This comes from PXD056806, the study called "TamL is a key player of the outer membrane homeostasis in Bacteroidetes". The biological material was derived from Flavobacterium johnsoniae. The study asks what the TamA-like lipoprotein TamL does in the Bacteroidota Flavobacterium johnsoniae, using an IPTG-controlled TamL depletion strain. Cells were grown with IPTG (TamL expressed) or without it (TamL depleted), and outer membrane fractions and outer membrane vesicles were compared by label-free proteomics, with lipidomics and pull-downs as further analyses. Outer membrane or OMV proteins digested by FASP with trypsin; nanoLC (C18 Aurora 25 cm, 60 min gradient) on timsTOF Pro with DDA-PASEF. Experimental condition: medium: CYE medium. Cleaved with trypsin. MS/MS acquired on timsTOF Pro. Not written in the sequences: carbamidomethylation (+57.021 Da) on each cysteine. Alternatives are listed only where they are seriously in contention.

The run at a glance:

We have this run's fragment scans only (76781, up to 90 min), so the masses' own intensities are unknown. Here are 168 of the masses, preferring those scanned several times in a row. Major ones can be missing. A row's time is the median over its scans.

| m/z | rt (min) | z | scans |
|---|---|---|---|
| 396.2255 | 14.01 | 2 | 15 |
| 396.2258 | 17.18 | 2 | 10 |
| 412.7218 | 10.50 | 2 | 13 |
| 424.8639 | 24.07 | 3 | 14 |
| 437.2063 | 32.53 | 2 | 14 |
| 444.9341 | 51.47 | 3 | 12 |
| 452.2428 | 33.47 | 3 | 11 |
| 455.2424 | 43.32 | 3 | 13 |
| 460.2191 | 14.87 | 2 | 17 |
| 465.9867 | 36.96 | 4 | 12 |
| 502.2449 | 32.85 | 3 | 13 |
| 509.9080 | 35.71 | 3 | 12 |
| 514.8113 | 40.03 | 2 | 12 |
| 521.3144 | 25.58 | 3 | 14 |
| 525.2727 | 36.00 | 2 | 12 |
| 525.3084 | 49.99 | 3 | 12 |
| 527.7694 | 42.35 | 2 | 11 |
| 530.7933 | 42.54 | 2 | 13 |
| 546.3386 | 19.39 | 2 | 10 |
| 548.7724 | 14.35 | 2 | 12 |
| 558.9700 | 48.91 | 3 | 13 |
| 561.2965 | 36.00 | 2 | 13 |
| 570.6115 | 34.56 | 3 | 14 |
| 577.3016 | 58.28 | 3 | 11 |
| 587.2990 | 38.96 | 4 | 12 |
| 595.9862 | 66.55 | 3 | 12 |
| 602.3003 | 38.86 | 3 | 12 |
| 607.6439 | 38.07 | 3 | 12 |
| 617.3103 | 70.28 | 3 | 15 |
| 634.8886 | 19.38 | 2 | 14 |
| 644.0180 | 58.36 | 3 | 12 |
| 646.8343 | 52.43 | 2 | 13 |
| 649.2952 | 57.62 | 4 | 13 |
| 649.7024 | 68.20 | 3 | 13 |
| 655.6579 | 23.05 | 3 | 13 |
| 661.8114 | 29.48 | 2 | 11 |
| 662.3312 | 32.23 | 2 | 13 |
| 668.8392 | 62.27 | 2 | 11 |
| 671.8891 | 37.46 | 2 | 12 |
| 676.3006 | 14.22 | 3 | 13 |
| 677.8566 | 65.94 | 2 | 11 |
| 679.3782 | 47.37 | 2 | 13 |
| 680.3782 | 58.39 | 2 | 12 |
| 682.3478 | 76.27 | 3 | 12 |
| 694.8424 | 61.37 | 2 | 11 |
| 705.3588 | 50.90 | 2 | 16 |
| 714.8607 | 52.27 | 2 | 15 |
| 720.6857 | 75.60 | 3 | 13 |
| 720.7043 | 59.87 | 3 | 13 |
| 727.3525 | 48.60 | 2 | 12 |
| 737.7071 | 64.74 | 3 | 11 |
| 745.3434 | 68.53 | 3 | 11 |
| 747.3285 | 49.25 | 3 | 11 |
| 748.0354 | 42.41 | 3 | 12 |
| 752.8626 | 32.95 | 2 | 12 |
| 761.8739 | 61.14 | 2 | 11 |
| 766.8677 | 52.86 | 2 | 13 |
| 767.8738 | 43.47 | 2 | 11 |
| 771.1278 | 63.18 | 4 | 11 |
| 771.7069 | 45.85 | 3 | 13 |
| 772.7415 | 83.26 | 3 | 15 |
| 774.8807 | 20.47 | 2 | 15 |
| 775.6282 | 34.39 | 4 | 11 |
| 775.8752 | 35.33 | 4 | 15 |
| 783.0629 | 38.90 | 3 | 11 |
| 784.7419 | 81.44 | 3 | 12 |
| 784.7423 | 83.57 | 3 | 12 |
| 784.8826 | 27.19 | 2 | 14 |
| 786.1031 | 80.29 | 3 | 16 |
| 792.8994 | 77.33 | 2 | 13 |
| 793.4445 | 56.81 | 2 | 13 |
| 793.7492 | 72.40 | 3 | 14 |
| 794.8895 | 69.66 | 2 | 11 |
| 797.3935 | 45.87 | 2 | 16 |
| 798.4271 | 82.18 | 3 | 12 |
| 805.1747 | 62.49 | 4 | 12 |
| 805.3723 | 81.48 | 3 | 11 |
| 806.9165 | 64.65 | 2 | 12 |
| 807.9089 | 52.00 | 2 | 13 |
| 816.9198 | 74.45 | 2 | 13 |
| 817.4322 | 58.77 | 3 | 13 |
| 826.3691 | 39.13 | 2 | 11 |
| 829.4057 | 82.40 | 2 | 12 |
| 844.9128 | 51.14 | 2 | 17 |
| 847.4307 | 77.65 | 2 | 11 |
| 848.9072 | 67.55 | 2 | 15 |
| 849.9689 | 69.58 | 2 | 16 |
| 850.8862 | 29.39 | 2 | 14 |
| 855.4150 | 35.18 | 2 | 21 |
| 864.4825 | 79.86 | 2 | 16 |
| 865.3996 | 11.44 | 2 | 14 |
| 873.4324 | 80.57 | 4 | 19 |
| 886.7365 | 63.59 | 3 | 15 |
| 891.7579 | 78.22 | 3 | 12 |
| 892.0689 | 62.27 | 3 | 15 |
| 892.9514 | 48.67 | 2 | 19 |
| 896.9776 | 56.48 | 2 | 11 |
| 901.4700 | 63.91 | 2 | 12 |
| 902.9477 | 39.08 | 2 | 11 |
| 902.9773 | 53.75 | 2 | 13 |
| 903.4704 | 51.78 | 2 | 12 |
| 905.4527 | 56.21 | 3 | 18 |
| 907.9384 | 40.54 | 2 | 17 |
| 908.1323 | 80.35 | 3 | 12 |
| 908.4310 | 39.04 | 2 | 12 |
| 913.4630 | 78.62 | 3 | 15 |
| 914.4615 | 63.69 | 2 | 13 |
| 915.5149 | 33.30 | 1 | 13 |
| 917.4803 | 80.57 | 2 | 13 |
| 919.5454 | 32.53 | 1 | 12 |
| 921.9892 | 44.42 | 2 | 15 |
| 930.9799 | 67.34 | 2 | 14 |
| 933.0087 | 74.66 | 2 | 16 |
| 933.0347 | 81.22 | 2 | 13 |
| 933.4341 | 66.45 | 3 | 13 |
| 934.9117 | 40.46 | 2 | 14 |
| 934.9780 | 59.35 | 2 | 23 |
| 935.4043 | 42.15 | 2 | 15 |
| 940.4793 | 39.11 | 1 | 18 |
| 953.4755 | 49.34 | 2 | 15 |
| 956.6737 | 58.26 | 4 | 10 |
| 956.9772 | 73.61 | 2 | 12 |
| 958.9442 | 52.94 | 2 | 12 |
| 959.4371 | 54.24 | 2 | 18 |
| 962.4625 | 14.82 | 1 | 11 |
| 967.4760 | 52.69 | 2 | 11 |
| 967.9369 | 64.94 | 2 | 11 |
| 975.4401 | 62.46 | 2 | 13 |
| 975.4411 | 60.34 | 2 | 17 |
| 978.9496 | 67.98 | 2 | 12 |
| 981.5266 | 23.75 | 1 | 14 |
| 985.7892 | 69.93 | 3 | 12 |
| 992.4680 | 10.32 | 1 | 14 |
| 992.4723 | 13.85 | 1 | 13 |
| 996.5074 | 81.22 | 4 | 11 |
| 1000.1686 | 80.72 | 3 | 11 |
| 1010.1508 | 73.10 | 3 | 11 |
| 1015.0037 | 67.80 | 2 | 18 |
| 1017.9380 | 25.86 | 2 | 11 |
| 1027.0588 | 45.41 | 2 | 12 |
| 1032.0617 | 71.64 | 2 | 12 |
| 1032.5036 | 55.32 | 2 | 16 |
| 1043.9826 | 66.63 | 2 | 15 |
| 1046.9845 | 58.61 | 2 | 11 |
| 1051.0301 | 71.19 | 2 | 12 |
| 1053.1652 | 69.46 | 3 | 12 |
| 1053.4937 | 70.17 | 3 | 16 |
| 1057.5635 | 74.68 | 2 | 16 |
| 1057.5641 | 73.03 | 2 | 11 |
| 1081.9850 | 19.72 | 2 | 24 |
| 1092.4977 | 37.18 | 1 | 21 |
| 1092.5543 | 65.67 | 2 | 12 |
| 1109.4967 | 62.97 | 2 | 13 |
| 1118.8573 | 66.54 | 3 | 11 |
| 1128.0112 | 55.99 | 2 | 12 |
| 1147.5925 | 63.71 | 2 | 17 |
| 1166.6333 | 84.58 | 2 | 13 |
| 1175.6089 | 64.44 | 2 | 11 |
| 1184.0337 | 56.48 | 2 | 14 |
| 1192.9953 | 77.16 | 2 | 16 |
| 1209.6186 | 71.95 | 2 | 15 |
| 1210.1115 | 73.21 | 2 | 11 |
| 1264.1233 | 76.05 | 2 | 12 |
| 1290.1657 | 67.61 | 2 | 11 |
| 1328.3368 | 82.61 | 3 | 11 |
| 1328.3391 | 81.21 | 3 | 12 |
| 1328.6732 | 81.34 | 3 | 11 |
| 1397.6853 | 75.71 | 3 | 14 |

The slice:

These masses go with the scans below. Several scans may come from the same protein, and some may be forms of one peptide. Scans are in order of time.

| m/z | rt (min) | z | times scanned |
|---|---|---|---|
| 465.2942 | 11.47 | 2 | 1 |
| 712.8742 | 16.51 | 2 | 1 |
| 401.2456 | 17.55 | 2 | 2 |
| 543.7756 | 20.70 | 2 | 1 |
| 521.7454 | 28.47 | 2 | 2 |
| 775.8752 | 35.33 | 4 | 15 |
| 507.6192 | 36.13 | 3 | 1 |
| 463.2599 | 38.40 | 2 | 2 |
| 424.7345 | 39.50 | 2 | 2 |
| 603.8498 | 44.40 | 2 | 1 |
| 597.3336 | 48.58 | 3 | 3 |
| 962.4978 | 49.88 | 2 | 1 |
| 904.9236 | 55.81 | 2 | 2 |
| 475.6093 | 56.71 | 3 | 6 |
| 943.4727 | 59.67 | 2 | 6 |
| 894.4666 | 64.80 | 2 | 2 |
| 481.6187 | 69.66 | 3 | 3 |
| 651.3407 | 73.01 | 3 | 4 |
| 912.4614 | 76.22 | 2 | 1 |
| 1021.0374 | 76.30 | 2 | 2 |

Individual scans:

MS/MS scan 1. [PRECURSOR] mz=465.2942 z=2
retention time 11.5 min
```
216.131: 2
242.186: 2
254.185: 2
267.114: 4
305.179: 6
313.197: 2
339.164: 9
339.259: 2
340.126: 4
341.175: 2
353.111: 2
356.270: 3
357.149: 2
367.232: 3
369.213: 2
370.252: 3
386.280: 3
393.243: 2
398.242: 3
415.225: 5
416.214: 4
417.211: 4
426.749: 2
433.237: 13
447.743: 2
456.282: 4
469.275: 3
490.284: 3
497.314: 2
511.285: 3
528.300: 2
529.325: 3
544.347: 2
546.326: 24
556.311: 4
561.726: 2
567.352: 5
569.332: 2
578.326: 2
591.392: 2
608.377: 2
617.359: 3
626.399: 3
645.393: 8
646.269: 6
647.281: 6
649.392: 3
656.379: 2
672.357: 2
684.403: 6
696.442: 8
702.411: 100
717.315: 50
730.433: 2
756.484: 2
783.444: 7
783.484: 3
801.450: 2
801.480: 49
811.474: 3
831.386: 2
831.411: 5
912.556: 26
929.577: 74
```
Peptide call: KVGVLQASK, 99%
Protein: Multifunctional fusion protein (secDF, Q5I6C2)
Ions assigned:
- 305.179: y3
- 433.237: y4
- 546.326: y5
- 645.393: y6
- 702.411: y7
- 801.480: y8
- 696.442: b7
- 783.484: b8
- 216.131: y2-H2O
- 415.225: y4-H2O
- 416.214: y4-NH3
- 684.403: y7-H2O
- 367.232: b4-NH3
- 608.377: b6-NH3
- 456.282: parent-H2O++
- 929.577: parent
- 398.242: int(GVLQ)

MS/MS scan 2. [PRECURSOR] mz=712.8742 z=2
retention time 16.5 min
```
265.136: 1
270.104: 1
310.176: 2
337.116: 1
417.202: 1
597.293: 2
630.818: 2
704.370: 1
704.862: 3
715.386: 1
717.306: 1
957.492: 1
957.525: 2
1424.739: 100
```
Peptide call: RKVDESIESAYK, 90%
Protein: Multifunctional fusion protein (secDF, Q5I6C2)
Ions assigned:
- 310.176: y2
- 597.293: y5
- 715.386: b6
- 957.492: b8
- 630.818: b11-H2O++
- 704.370: parent-NH3++
- 1424.739: parent

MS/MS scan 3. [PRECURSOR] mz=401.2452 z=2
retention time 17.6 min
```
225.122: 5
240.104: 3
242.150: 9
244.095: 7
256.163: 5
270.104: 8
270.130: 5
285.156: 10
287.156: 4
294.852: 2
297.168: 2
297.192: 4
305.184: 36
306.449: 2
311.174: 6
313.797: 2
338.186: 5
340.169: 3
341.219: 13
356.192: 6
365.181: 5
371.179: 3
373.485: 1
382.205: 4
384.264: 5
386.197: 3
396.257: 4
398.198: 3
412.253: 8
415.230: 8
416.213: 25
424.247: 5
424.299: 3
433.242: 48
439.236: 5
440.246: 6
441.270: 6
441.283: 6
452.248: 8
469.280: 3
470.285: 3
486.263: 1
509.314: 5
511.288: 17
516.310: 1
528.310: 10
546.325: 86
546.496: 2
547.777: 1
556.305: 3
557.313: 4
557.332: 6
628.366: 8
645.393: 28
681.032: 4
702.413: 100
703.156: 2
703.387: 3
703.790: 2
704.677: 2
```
Compared with scan 1, this peptide measures about 128.10 Da lighter. Shared peaks include scan 1's y3, y4, y5, y6 and y7.
Peptide call: VGVLQASK, 99%
Protein: Multifunctional fusion protein (secDF, Q5I6C2)
Ions assigned:
- 305.184: y3
- 433.242: y4
- 546.325: y5
- 645.393: y6
- 702.413: y7
- 256.163: b3
- 415.230: y4-H2O
- 416.213: y4-NH3
- 528.310: y5-H2O
- 628.366: y6-NH3
- 242.150: int(LQ)
- 341.219: int(VLQ)
- 412.253: int(VLQA)

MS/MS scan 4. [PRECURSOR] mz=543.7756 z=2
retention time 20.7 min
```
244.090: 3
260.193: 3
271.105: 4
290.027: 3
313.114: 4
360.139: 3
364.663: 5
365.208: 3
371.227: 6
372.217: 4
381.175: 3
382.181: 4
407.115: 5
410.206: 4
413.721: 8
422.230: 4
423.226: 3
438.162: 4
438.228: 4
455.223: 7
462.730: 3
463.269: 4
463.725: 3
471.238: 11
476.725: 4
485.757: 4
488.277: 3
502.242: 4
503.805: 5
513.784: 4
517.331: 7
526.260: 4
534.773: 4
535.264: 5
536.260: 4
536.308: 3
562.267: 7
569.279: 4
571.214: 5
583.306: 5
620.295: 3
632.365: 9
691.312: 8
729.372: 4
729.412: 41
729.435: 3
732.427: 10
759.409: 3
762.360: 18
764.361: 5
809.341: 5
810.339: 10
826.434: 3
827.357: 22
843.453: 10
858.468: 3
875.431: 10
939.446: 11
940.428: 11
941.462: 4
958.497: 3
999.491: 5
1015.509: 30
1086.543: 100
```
Peptide call: AGDNPDKELK, 99%
Protein: Multifunctional fusion protein (secDF, Q5I6C2)
Ions assigned:
- 260.193: y2
- 517.331: y4
- 632.365: y5
- 729.412: y6
- 365.208: y6++
- 843.453: y7
- 422.230: y7++
- 958.497: y8
- 1015.509: y9
- 244.090: b3
- 827.357: b8
- 940.428: b9
- 371.227: y3-H2O
- 372.217: y3-NH3
- 826.434: y7-NH3
- 413.721: y7-NH3++
- 941.462: y8-NH3
- 471.238: y8-NH3++
- 438.162: b5-NH3
- 809.341: b8-H2O
- 810.339: b8-NH3
- 534.773: parent-H2O++
- 535.264: parent-NH3++
- 1086.543: parent
- 455.223: int(NPDK)
- 583.306: int(PDKEL)

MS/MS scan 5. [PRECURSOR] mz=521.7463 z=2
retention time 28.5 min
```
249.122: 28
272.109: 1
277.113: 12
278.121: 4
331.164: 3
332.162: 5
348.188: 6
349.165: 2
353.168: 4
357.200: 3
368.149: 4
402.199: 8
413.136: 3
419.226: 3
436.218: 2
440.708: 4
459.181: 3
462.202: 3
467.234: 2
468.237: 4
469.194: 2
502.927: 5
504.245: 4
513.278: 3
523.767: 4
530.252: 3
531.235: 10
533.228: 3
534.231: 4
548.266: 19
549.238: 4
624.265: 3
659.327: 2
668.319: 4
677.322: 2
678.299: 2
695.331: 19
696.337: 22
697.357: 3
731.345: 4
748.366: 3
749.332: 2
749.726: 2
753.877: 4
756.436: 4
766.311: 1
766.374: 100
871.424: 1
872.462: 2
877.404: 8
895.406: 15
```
Peptide call: FEAFEANSK, 99%
Protein: Multifunctional fusion protein (secDF, Q5I6C2)
Ions assigned:
- 348.188: y3
- 419.226: y4
- 548.266: y5
- 695.331: y6
- 766.374: y7
- 895.406: y8
- 277.113: b2
- 624.265: b5
- 331.164: y3-NH3
- 402.199: y4-NH3
- 530.252: y5-H2O
- 531.235: y5-NH3
- 677.322: y6-H2O
- 678.299: y6-NH3
- 748.366: y7-H2O
- 749.332: y7-NH3
- 877.404: y8-H2O
- 249.122: a2

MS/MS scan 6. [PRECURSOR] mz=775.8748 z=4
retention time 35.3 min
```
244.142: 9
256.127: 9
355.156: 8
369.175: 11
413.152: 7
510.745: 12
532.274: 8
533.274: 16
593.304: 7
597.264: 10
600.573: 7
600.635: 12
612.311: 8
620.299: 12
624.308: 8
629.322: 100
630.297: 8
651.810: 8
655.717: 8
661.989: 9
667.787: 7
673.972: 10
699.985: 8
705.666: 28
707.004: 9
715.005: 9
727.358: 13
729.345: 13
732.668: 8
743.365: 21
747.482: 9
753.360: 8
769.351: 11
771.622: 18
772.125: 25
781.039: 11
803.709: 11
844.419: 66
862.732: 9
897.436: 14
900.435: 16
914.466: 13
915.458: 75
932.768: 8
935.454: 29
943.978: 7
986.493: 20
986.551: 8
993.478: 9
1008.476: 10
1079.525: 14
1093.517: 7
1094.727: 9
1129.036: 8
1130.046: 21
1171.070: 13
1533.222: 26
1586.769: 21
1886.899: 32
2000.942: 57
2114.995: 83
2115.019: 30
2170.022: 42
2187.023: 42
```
Peptide call: none found

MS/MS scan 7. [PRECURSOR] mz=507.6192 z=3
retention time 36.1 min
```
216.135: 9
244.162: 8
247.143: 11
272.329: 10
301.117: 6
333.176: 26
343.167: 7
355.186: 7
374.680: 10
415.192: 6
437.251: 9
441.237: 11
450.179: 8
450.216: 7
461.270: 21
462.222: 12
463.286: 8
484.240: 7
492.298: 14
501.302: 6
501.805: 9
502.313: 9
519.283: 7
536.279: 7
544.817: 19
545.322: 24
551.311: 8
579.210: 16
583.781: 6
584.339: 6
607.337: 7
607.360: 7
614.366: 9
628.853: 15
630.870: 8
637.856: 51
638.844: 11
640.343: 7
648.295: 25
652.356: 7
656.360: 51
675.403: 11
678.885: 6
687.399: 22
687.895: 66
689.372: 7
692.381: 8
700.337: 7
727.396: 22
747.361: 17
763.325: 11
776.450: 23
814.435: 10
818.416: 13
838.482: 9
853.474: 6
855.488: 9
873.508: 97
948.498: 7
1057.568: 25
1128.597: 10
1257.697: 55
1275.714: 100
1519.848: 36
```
Peptide call: FVWSKPTTIKDAK, 99%
Protein: Multifunctional fusion protein (secDF, Q5I6C2)
Ions assigned:
- 333.176: y3
- 461.270: y4
- 675.403: y6
- 776.450: y7
- 873.508: y8
- 437.251: y8++
- 501.302: y9++
- 544.817: y10++
- 637.856: y11++
- 687.399: y12++
- 247.143: b2
- 652.356: b11++
- 855.488: y8-H2O
- 492.298: y9-H2O++
- 1257.697: y11-NH3
- 628.853: y11-H2O++
- 678.885: y12-NH3++
- 727.396: b6-H2O
- 656.360: int(PTTIKD)
- 545.322: y10++ isotope

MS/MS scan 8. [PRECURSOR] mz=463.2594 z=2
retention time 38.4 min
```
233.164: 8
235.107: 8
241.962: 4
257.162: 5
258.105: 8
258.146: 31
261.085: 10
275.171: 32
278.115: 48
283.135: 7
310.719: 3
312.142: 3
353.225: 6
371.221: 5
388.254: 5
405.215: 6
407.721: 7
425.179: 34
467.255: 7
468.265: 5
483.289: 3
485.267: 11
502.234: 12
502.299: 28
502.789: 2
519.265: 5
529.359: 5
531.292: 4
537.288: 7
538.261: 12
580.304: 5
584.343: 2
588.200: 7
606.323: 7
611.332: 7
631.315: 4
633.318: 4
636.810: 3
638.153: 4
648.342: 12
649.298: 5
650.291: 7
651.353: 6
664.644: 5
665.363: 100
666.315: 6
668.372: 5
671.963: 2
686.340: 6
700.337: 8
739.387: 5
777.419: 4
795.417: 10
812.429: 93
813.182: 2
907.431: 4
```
Peptide call: IFYNIQK, 99%
Protein: N-acetyl-alpha-D-glucosaminyl L-malate synthase BshA (SAMN05444388_10250, A0A1M5IEC5)
Ions assigned:
- 275.171: y2
- 388.254: y3
- 502.299: y4
- 665.363: y5
- 812.429: y6
- 538.261: b4
- 651.353: b5
- 257.162: y2-H2O
- 258.146: y2-NH3
- 485.267: y4-NH3
- 648.342: y5-NH3
- 795.417: y6-NH3
- 233.164: a2
- 278.115: int(YN)
- 425.179: int(FYN)

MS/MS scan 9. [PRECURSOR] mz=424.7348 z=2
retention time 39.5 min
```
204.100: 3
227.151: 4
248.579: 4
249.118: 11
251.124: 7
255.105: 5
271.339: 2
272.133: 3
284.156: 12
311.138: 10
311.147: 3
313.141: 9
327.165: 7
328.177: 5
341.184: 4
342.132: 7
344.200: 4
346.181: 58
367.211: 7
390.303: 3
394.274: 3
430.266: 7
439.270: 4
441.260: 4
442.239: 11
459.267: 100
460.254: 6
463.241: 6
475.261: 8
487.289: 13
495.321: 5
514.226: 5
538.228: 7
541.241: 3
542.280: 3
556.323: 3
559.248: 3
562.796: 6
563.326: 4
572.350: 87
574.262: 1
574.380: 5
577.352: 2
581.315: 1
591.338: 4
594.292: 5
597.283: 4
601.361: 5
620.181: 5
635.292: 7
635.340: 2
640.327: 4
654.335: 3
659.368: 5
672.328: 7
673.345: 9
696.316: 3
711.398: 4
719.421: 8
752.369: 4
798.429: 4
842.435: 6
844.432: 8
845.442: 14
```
Peptide call: EFIIGNR, 99%
Protein: Multifunctional fusion protein (secDF, Q5I6C2)
Ions assigned:
- 346.181: y3
- 459.267: y4
- 572.350: y5
- 719.421: y6
- 272.133: y2-NH3
- 441.260: y4-H2O
- 442.239: y4-NH3

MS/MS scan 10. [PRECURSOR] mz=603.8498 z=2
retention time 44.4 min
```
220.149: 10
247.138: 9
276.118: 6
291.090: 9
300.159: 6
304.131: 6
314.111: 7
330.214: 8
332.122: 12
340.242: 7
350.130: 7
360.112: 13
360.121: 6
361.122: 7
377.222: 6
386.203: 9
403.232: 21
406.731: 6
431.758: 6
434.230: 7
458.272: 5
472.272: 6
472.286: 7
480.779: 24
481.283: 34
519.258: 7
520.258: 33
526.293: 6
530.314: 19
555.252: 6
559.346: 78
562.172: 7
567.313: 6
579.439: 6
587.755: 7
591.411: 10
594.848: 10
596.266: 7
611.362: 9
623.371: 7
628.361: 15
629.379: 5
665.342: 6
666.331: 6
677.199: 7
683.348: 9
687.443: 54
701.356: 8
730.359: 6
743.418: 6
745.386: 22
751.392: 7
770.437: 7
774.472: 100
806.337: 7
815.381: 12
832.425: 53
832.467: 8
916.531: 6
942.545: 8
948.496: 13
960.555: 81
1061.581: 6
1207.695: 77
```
Relative to scan 7, this peptide measures about 314.15 Da lighter. Moved by the same mass, divided by the ion's charge: scan 7's y8 to 559.346 (y5 here), y11++ to 480.779 (y8++ here), y12++ to 530.314 (y9++ here).
Peptide call: FVWSKPTTIK, 99%
Protein: Multifunctional fusion protein (secDF, Q5I6C2)
Ions assigned:
- 559.346: y5
- 687.443: y6
- 774.472: y7
- 960.555: y8
- 480.779: y8++
- 530.314: y9++
- 520.258: b4
- 942.545: y8-H2O
- 472.272: y8-NH3++
- 594.848: parent-H2O++

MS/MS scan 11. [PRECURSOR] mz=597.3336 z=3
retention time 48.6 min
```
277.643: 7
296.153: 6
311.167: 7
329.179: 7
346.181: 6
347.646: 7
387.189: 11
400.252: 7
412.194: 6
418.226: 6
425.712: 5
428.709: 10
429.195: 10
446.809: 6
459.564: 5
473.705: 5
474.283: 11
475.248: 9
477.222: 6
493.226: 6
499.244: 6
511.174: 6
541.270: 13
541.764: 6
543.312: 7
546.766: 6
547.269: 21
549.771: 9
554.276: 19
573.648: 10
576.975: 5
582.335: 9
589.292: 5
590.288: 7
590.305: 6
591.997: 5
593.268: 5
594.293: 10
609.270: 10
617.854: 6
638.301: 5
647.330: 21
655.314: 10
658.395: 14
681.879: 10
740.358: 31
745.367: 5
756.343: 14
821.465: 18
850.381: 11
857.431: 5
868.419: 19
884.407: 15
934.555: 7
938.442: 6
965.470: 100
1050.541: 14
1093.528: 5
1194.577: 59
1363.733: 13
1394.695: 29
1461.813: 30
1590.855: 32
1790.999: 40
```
Peptide call: AKEVEAVELYALKGNR, 99%
Protein: Multifunctional fusion protein (secDF, Q5I6C2)
Ions assigned:
- 346.181: y3
- 474.283: y4
- 658.395: y6
- 821.465: y7
- 934.555: y8
- 681.879: y12++
- 1461.813: y13
- 1590.855: y14
- 329.179: b3
- 311.167: b3-H2O

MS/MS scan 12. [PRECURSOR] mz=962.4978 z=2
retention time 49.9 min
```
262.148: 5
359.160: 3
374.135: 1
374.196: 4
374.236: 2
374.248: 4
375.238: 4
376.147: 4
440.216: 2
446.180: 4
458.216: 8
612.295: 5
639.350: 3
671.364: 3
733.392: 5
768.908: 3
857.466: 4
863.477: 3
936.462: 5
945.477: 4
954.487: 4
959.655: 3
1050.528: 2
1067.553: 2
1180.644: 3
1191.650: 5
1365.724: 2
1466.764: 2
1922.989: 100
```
Peptide call: SLADATANLEGNKTYLN[Deamidated]K, 40%; alternatively SLADATANLEGN[Deamidated]KTYLNK, 15%
Positional isomers that this scan does not fully resolve.
Protein: Multifunctional fusion protein (secDF, Q5I6C2), if the peptide is right
Ions assigned, assuming the first:
- 262.148: y2
- 639.350: y5
- 1067.553: y9
- 1180.644: y10
- 1365.724: y12
- 1466.764: y13
- 857.466: b9
- 863.477: y7-H2O
- 1050.528: y9-NH3
- 440.216: b5-H2O
- 612.295: b7-H2O

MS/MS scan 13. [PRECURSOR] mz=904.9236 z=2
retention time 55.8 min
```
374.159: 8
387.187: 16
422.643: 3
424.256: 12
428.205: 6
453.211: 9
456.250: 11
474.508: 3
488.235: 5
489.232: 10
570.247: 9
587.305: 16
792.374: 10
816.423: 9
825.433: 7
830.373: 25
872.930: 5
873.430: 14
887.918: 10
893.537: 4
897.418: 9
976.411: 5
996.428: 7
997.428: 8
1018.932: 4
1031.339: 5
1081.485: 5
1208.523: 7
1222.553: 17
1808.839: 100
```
Peptide call: SLSEAVAASYGWHGAM[Oxidation]R, 90%
Protein: Multifunctional fusion protein (secDF, Q5I6C2)
Ions assigned:
- 830.373: y7
- 488.235: b5
- 587.305: b6
- 570.247: y5-NH3
- 976.411: y8-NH3
- 872.930: parent-CH4SO++
- 1808.839: parent
- 387.187: int(SEAV)

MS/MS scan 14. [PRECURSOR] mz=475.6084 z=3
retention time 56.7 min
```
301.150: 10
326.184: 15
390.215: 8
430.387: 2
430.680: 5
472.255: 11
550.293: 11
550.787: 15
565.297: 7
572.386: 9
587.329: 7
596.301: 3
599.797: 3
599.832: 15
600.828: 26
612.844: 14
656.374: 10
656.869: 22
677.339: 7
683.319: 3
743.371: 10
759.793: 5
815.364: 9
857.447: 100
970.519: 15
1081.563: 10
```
Peptide call: ILVELPGAKDVDR, 90%
Protein: Multifunctional fusion protein (secDF, Q5I6C2)
Ions assigned:
- 857.447: y8
- 970.519: y9
- 550.293: y10++
- 599.832: y11++
- 656.374: y12++
- 743.371: y7-NH3
- 1081.563: y10-H2O

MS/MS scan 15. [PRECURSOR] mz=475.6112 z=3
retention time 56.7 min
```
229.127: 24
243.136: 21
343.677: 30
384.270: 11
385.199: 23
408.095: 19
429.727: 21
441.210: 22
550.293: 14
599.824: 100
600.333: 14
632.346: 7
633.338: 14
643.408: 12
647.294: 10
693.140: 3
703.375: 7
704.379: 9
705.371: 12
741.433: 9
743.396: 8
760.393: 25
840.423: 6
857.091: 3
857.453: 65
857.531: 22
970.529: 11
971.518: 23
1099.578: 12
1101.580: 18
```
The same precursor as scan 14 and at about the same time. Recurring here: that scan's y8, y9, y10++ and y11++.
Peptide call: ILVELPGAKDVDR, 99%
Protein: Multifunctional fusion protein (secDF, Q5I6C2)
Ions assigned:
- 632.346: y5
- 703.375: y6
- 760.393: y7
- 857.453: y8
- 970.529: y9
- 1099.578: y10
- 550.293: y10++
- 599.824: y11++
- 343.677: y6-NH3++
- 840.423: y8-NH3
- 243.136: int(EL)

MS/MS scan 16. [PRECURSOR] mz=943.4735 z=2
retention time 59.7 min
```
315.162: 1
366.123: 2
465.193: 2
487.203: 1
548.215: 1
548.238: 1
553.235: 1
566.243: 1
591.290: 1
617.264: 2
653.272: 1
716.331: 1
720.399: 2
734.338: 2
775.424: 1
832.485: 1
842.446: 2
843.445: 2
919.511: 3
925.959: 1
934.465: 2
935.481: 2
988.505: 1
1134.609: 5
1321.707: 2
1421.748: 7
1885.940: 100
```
Peptide call: SDYVTSVSQSLKDDTLK, 99%
Protein: N-acetyl-alpha-D-glucosaminyl L-malate synthase BshA (SAMN05444388_10250, A0A1M5IEC5)
Ions assigned:
- 591.290: y5
- 832.485: y7
- 919.511: y8
- 1134.609: y10
- 1421.748: y13
- 842.446: y15++
- 366.123: b3
- 465.193: b4
- 566.243: b5
- 653.272: b6
- 548.238: b5-H2O
- 734.338: b7-H2O
- 934.465: parent-H2O++
- 1885.940: parent

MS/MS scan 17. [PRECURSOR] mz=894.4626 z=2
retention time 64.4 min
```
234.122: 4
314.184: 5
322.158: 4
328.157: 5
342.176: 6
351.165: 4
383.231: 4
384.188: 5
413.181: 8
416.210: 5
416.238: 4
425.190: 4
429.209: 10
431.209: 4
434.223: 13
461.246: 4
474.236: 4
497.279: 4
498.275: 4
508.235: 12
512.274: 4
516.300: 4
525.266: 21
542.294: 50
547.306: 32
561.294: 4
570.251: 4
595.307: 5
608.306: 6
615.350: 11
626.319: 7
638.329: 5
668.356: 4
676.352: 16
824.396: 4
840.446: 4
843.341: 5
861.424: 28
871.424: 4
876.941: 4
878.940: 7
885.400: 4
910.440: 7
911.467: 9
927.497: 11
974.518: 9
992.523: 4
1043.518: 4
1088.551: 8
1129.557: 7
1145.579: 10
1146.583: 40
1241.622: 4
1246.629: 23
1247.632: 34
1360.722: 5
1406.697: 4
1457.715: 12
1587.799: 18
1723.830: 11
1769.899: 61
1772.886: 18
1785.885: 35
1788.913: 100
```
Peptide call: SLNNLTGNINAEIESAK, 99%
Protein: Sec-independent protein translocase protein TatA (SAMN05444388_101129, A0A1M5FVZ8)
Ions assigned:
- 434.223: y4
- 547.306: y5
- 676.352: y6
- 861.424: y8
- 974.518: y9
- 1088.551: y10
- 1145.579: y11
- 1246.629: y12
- 1587.799: y15
- 429.209: b4
- 542.294: b5
- 927.497: b9
- 1241.622: b12
- 416.210: y4-H2O
- 525.266: b5-NH3
- 626.319: b6-NH3
- 342.176: int(LNN)
- 1247.632: y12 isotope

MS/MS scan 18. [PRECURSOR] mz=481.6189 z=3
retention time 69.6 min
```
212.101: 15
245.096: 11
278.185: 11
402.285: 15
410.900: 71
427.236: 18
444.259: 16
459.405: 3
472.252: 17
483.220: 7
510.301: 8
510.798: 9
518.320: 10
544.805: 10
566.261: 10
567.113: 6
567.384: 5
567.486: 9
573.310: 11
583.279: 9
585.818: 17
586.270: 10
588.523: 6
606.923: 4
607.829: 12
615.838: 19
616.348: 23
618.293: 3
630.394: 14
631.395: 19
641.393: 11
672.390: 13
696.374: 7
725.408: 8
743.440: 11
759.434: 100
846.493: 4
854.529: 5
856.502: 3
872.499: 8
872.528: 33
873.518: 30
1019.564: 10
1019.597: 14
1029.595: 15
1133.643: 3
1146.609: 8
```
Peptide call: VIPNFIELDKVR, 99%
Protein: N-acetyl-alpha-D-glucosaminyl L-malate synthase BshA (SAMN05444388_10250, A0A1M5IEC5)
Ions assigned:
- 402.285: y3
- 630.394: y5
- 759.434: y6
- 872.528: y7
- 1019.597: y8
- 510.301: y8++
- 1133.643: y9
- 615.838: y10++
- 410.900: y10+++
- 672.390: y11++
- 854.529: y7-H2O
- 510.798: y8++ isotope

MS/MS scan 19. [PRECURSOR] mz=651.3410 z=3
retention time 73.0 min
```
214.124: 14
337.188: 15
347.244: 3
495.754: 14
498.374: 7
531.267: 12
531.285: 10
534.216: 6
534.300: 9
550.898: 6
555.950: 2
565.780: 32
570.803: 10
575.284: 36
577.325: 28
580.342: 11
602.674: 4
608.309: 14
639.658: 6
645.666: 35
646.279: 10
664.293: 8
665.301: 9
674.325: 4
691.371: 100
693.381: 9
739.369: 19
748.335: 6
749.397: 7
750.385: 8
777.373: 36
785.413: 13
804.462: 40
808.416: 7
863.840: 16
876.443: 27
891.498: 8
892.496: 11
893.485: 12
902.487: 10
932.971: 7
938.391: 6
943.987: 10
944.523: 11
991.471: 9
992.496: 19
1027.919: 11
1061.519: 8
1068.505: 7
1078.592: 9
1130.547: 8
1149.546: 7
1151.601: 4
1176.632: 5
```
Peptide call: KGSFEDIVNASINTTLSR, 90%
Protein: Multifunctional fusion protein (secDF, Q5I6C2)
Ions assigned:
- 577.325: y5
- 691.371: y6
- 804.462: y7
- 891.498: y8
- 664.293: b6
- 777.373: b7
- 876.443: b8
- 495.754: b9++
- 1061.519: b10
- 531.267: b10++
- 337.188: y6-H2O++
- 944.523: y9-H2O
- 693.381: y13-H2O++
- 646.279: b6-H2O
- 1130.547: b11-H2O
- 565.780: b11-H2O++
- 645.666: parent-NH3+++

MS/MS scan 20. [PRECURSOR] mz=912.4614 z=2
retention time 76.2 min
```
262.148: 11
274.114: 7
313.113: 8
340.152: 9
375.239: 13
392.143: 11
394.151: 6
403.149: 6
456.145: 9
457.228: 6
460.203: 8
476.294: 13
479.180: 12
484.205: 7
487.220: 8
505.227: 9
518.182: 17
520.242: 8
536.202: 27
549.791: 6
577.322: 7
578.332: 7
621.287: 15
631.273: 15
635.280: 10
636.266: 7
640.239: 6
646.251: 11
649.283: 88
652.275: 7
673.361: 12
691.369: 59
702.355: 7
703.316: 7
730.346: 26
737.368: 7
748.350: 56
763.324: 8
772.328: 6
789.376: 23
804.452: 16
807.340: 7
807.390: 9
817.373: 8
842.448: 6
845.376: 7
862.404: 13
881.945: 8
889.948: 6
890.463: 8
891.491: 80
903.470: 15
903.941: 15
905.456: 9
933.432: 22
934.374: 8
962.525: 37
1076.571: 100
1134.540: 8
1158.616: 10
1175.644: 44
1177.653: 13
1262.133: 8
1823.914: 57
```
Relative to scan 19, this peptide measures about 128.09 Da lighter. The peaks in common include that scan's y5, y6, y7 and y8. Shifted by that mass: scan 19's b6 to 536.202 (b5 here), b7 to 649.283 (b6 here), b8 to 748.350 (b7 here), b10 to 933.432 (b9 here).
Peptide call: GSFEDIVNASINTTLSR, 99%
Protein: Multifunctional fusion protein (secDF, Q5I6C2)
Ions assigned:
- 262.148: y2
- 375.239: y3
- 577.322: y5
- 691.369: y6
- 804.452: y7
- 891.491: y8
- 962.525: y9
- 1076.571: y10
- 1175.644: y11
- 536.202: b5
- 649.283: b6
- 748.350: b7
- 862.404: b8
- 933.432: b9
- 673.361: y6-H2O
- 1158.616: y11-NH3
- 274.114: b3-H2O
- 518.182: b5-H2O
- 631.273: b6-H2O
- 730.346: b7-H2O
- 845.376: b8-NH3
- 621.287: a6
- 903.470: parent-H2O++
- 903.941: parent-NH3++
- 1823.914: parent
- 392.143: int(FED)
- 457.228: int(EDIV)
- 479.180: int(SFED)
- 505.227: int(FEDI)

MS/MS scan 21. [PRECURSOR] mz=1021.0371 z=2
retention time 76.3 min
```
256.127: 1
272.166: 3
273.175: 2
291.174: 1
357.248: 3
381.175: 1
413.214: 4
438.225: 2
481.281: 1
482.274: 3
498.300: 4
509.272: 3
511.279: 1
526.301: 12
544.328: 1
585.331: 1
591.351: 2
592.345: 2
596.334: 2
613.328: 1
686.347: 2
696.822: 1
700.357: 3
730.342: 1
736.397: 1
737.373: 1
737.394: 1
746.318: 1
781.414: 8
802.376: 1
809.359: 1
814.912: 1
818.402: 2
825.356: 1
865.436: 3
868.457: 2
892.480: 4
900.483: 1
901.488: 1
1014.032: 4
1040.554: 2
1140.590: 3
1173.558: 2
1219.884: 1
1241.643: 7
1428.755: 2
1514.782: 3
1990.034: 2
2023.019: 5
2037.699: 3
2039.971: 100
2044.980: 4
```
Peptide call: no reliable match
Part of the spectrum fits: ANINLSSVTTFETAAYLPK (2+, m/z 1020.54): y3 357.248, b4 413.214, b5 526.301, y5 591.351, b6 613.328, y8 892.480, b9 900.483, y10 1140.590, y11 1241.643, y14 1514.782

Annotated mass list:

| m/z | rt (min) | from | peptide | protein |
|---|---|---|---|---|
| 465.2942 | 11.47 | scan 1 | KVGVLQASK | secDF |
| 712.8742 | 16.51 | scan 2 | RKVDESIESAYK | secDF |
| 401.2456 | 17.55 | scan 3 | VGVLQASK | secDF |
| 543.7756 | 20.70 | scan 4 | AGDNPDKELK | secDF |
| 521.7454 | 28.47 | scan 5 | FEAFEANSK | secDF |
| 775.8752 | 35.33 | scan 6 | unknown | - |
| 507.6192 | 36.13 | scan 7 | FVWSKPTTIKDAK | secDF |
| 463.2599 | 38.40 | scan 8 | IFYNIQK | N-acetyl-alpha-D-glucosaminyl L-malate synthase BshA (A0A1M5IEC5) |
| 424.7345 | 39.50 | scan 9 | EFIIGNR | secDF |
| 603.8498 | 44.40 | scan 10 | FVWSKPTTIK | secDF |
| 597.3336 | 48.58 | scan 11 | AKEVEAVELYALKGNR | secDF |
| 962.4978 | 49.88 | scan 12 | SLADATANLEGNKTYLN[Deamidated]K (only a guess) | secDF, if the peptide is right |
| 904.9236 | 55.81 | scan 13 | SLSEAVAASYGWHGAM[Oxidation]R | secDF |
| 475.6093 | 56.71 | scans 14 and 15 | ILVELPGAKDVDR | secDF |
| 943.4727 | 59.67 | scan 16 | SDYVTSVSQSLKDDTLK | N-acetyl-alpha-D-glucosaminyl L-malate synthase BshA (A0A1M5IEC5) |
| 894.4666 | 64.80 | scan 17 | SLNNLTGNINAEIESAK | Sec-independent protein translocase protein TatA (A0A1M5FVZ8) |
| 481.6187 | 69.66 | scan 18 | VIPNFIELDKVR | N-acetyl-alpha-D-glucosaminyl L-malate synthase BshA (A0A1M5IEC5) |
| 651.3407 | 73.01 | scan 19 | KGSFEDIVNASINTTLSR | secDF |
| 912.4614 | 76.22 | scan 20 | GSFEDIVNASINTTLSR | secDF |
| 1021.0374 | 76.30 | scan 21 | unknown | - |

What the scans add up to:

- Scans 1, 2, 3, 4, 5, 7, 9, 10, 11, 13, 14, 15, 19 and 20: 13 peptides of Multifunctional fusion protein (secDF, Q5I6C2). These scans cover residues 39-48, 132-140, 177-188, 213-225, 343-371, 577-593, 794-802 and 899-923 of its 991 residues. Scan 12 may belong here too.
- Scans 8, 16 and 18: 3 peptides of N-acetyl-alpha-D-glucosaminyl L-malate synthase BshA (SAMN05444388_10250, A0A1M5IEC5). These scans cover residues 145-161, 171-182 and 220-226 of its 378 residues.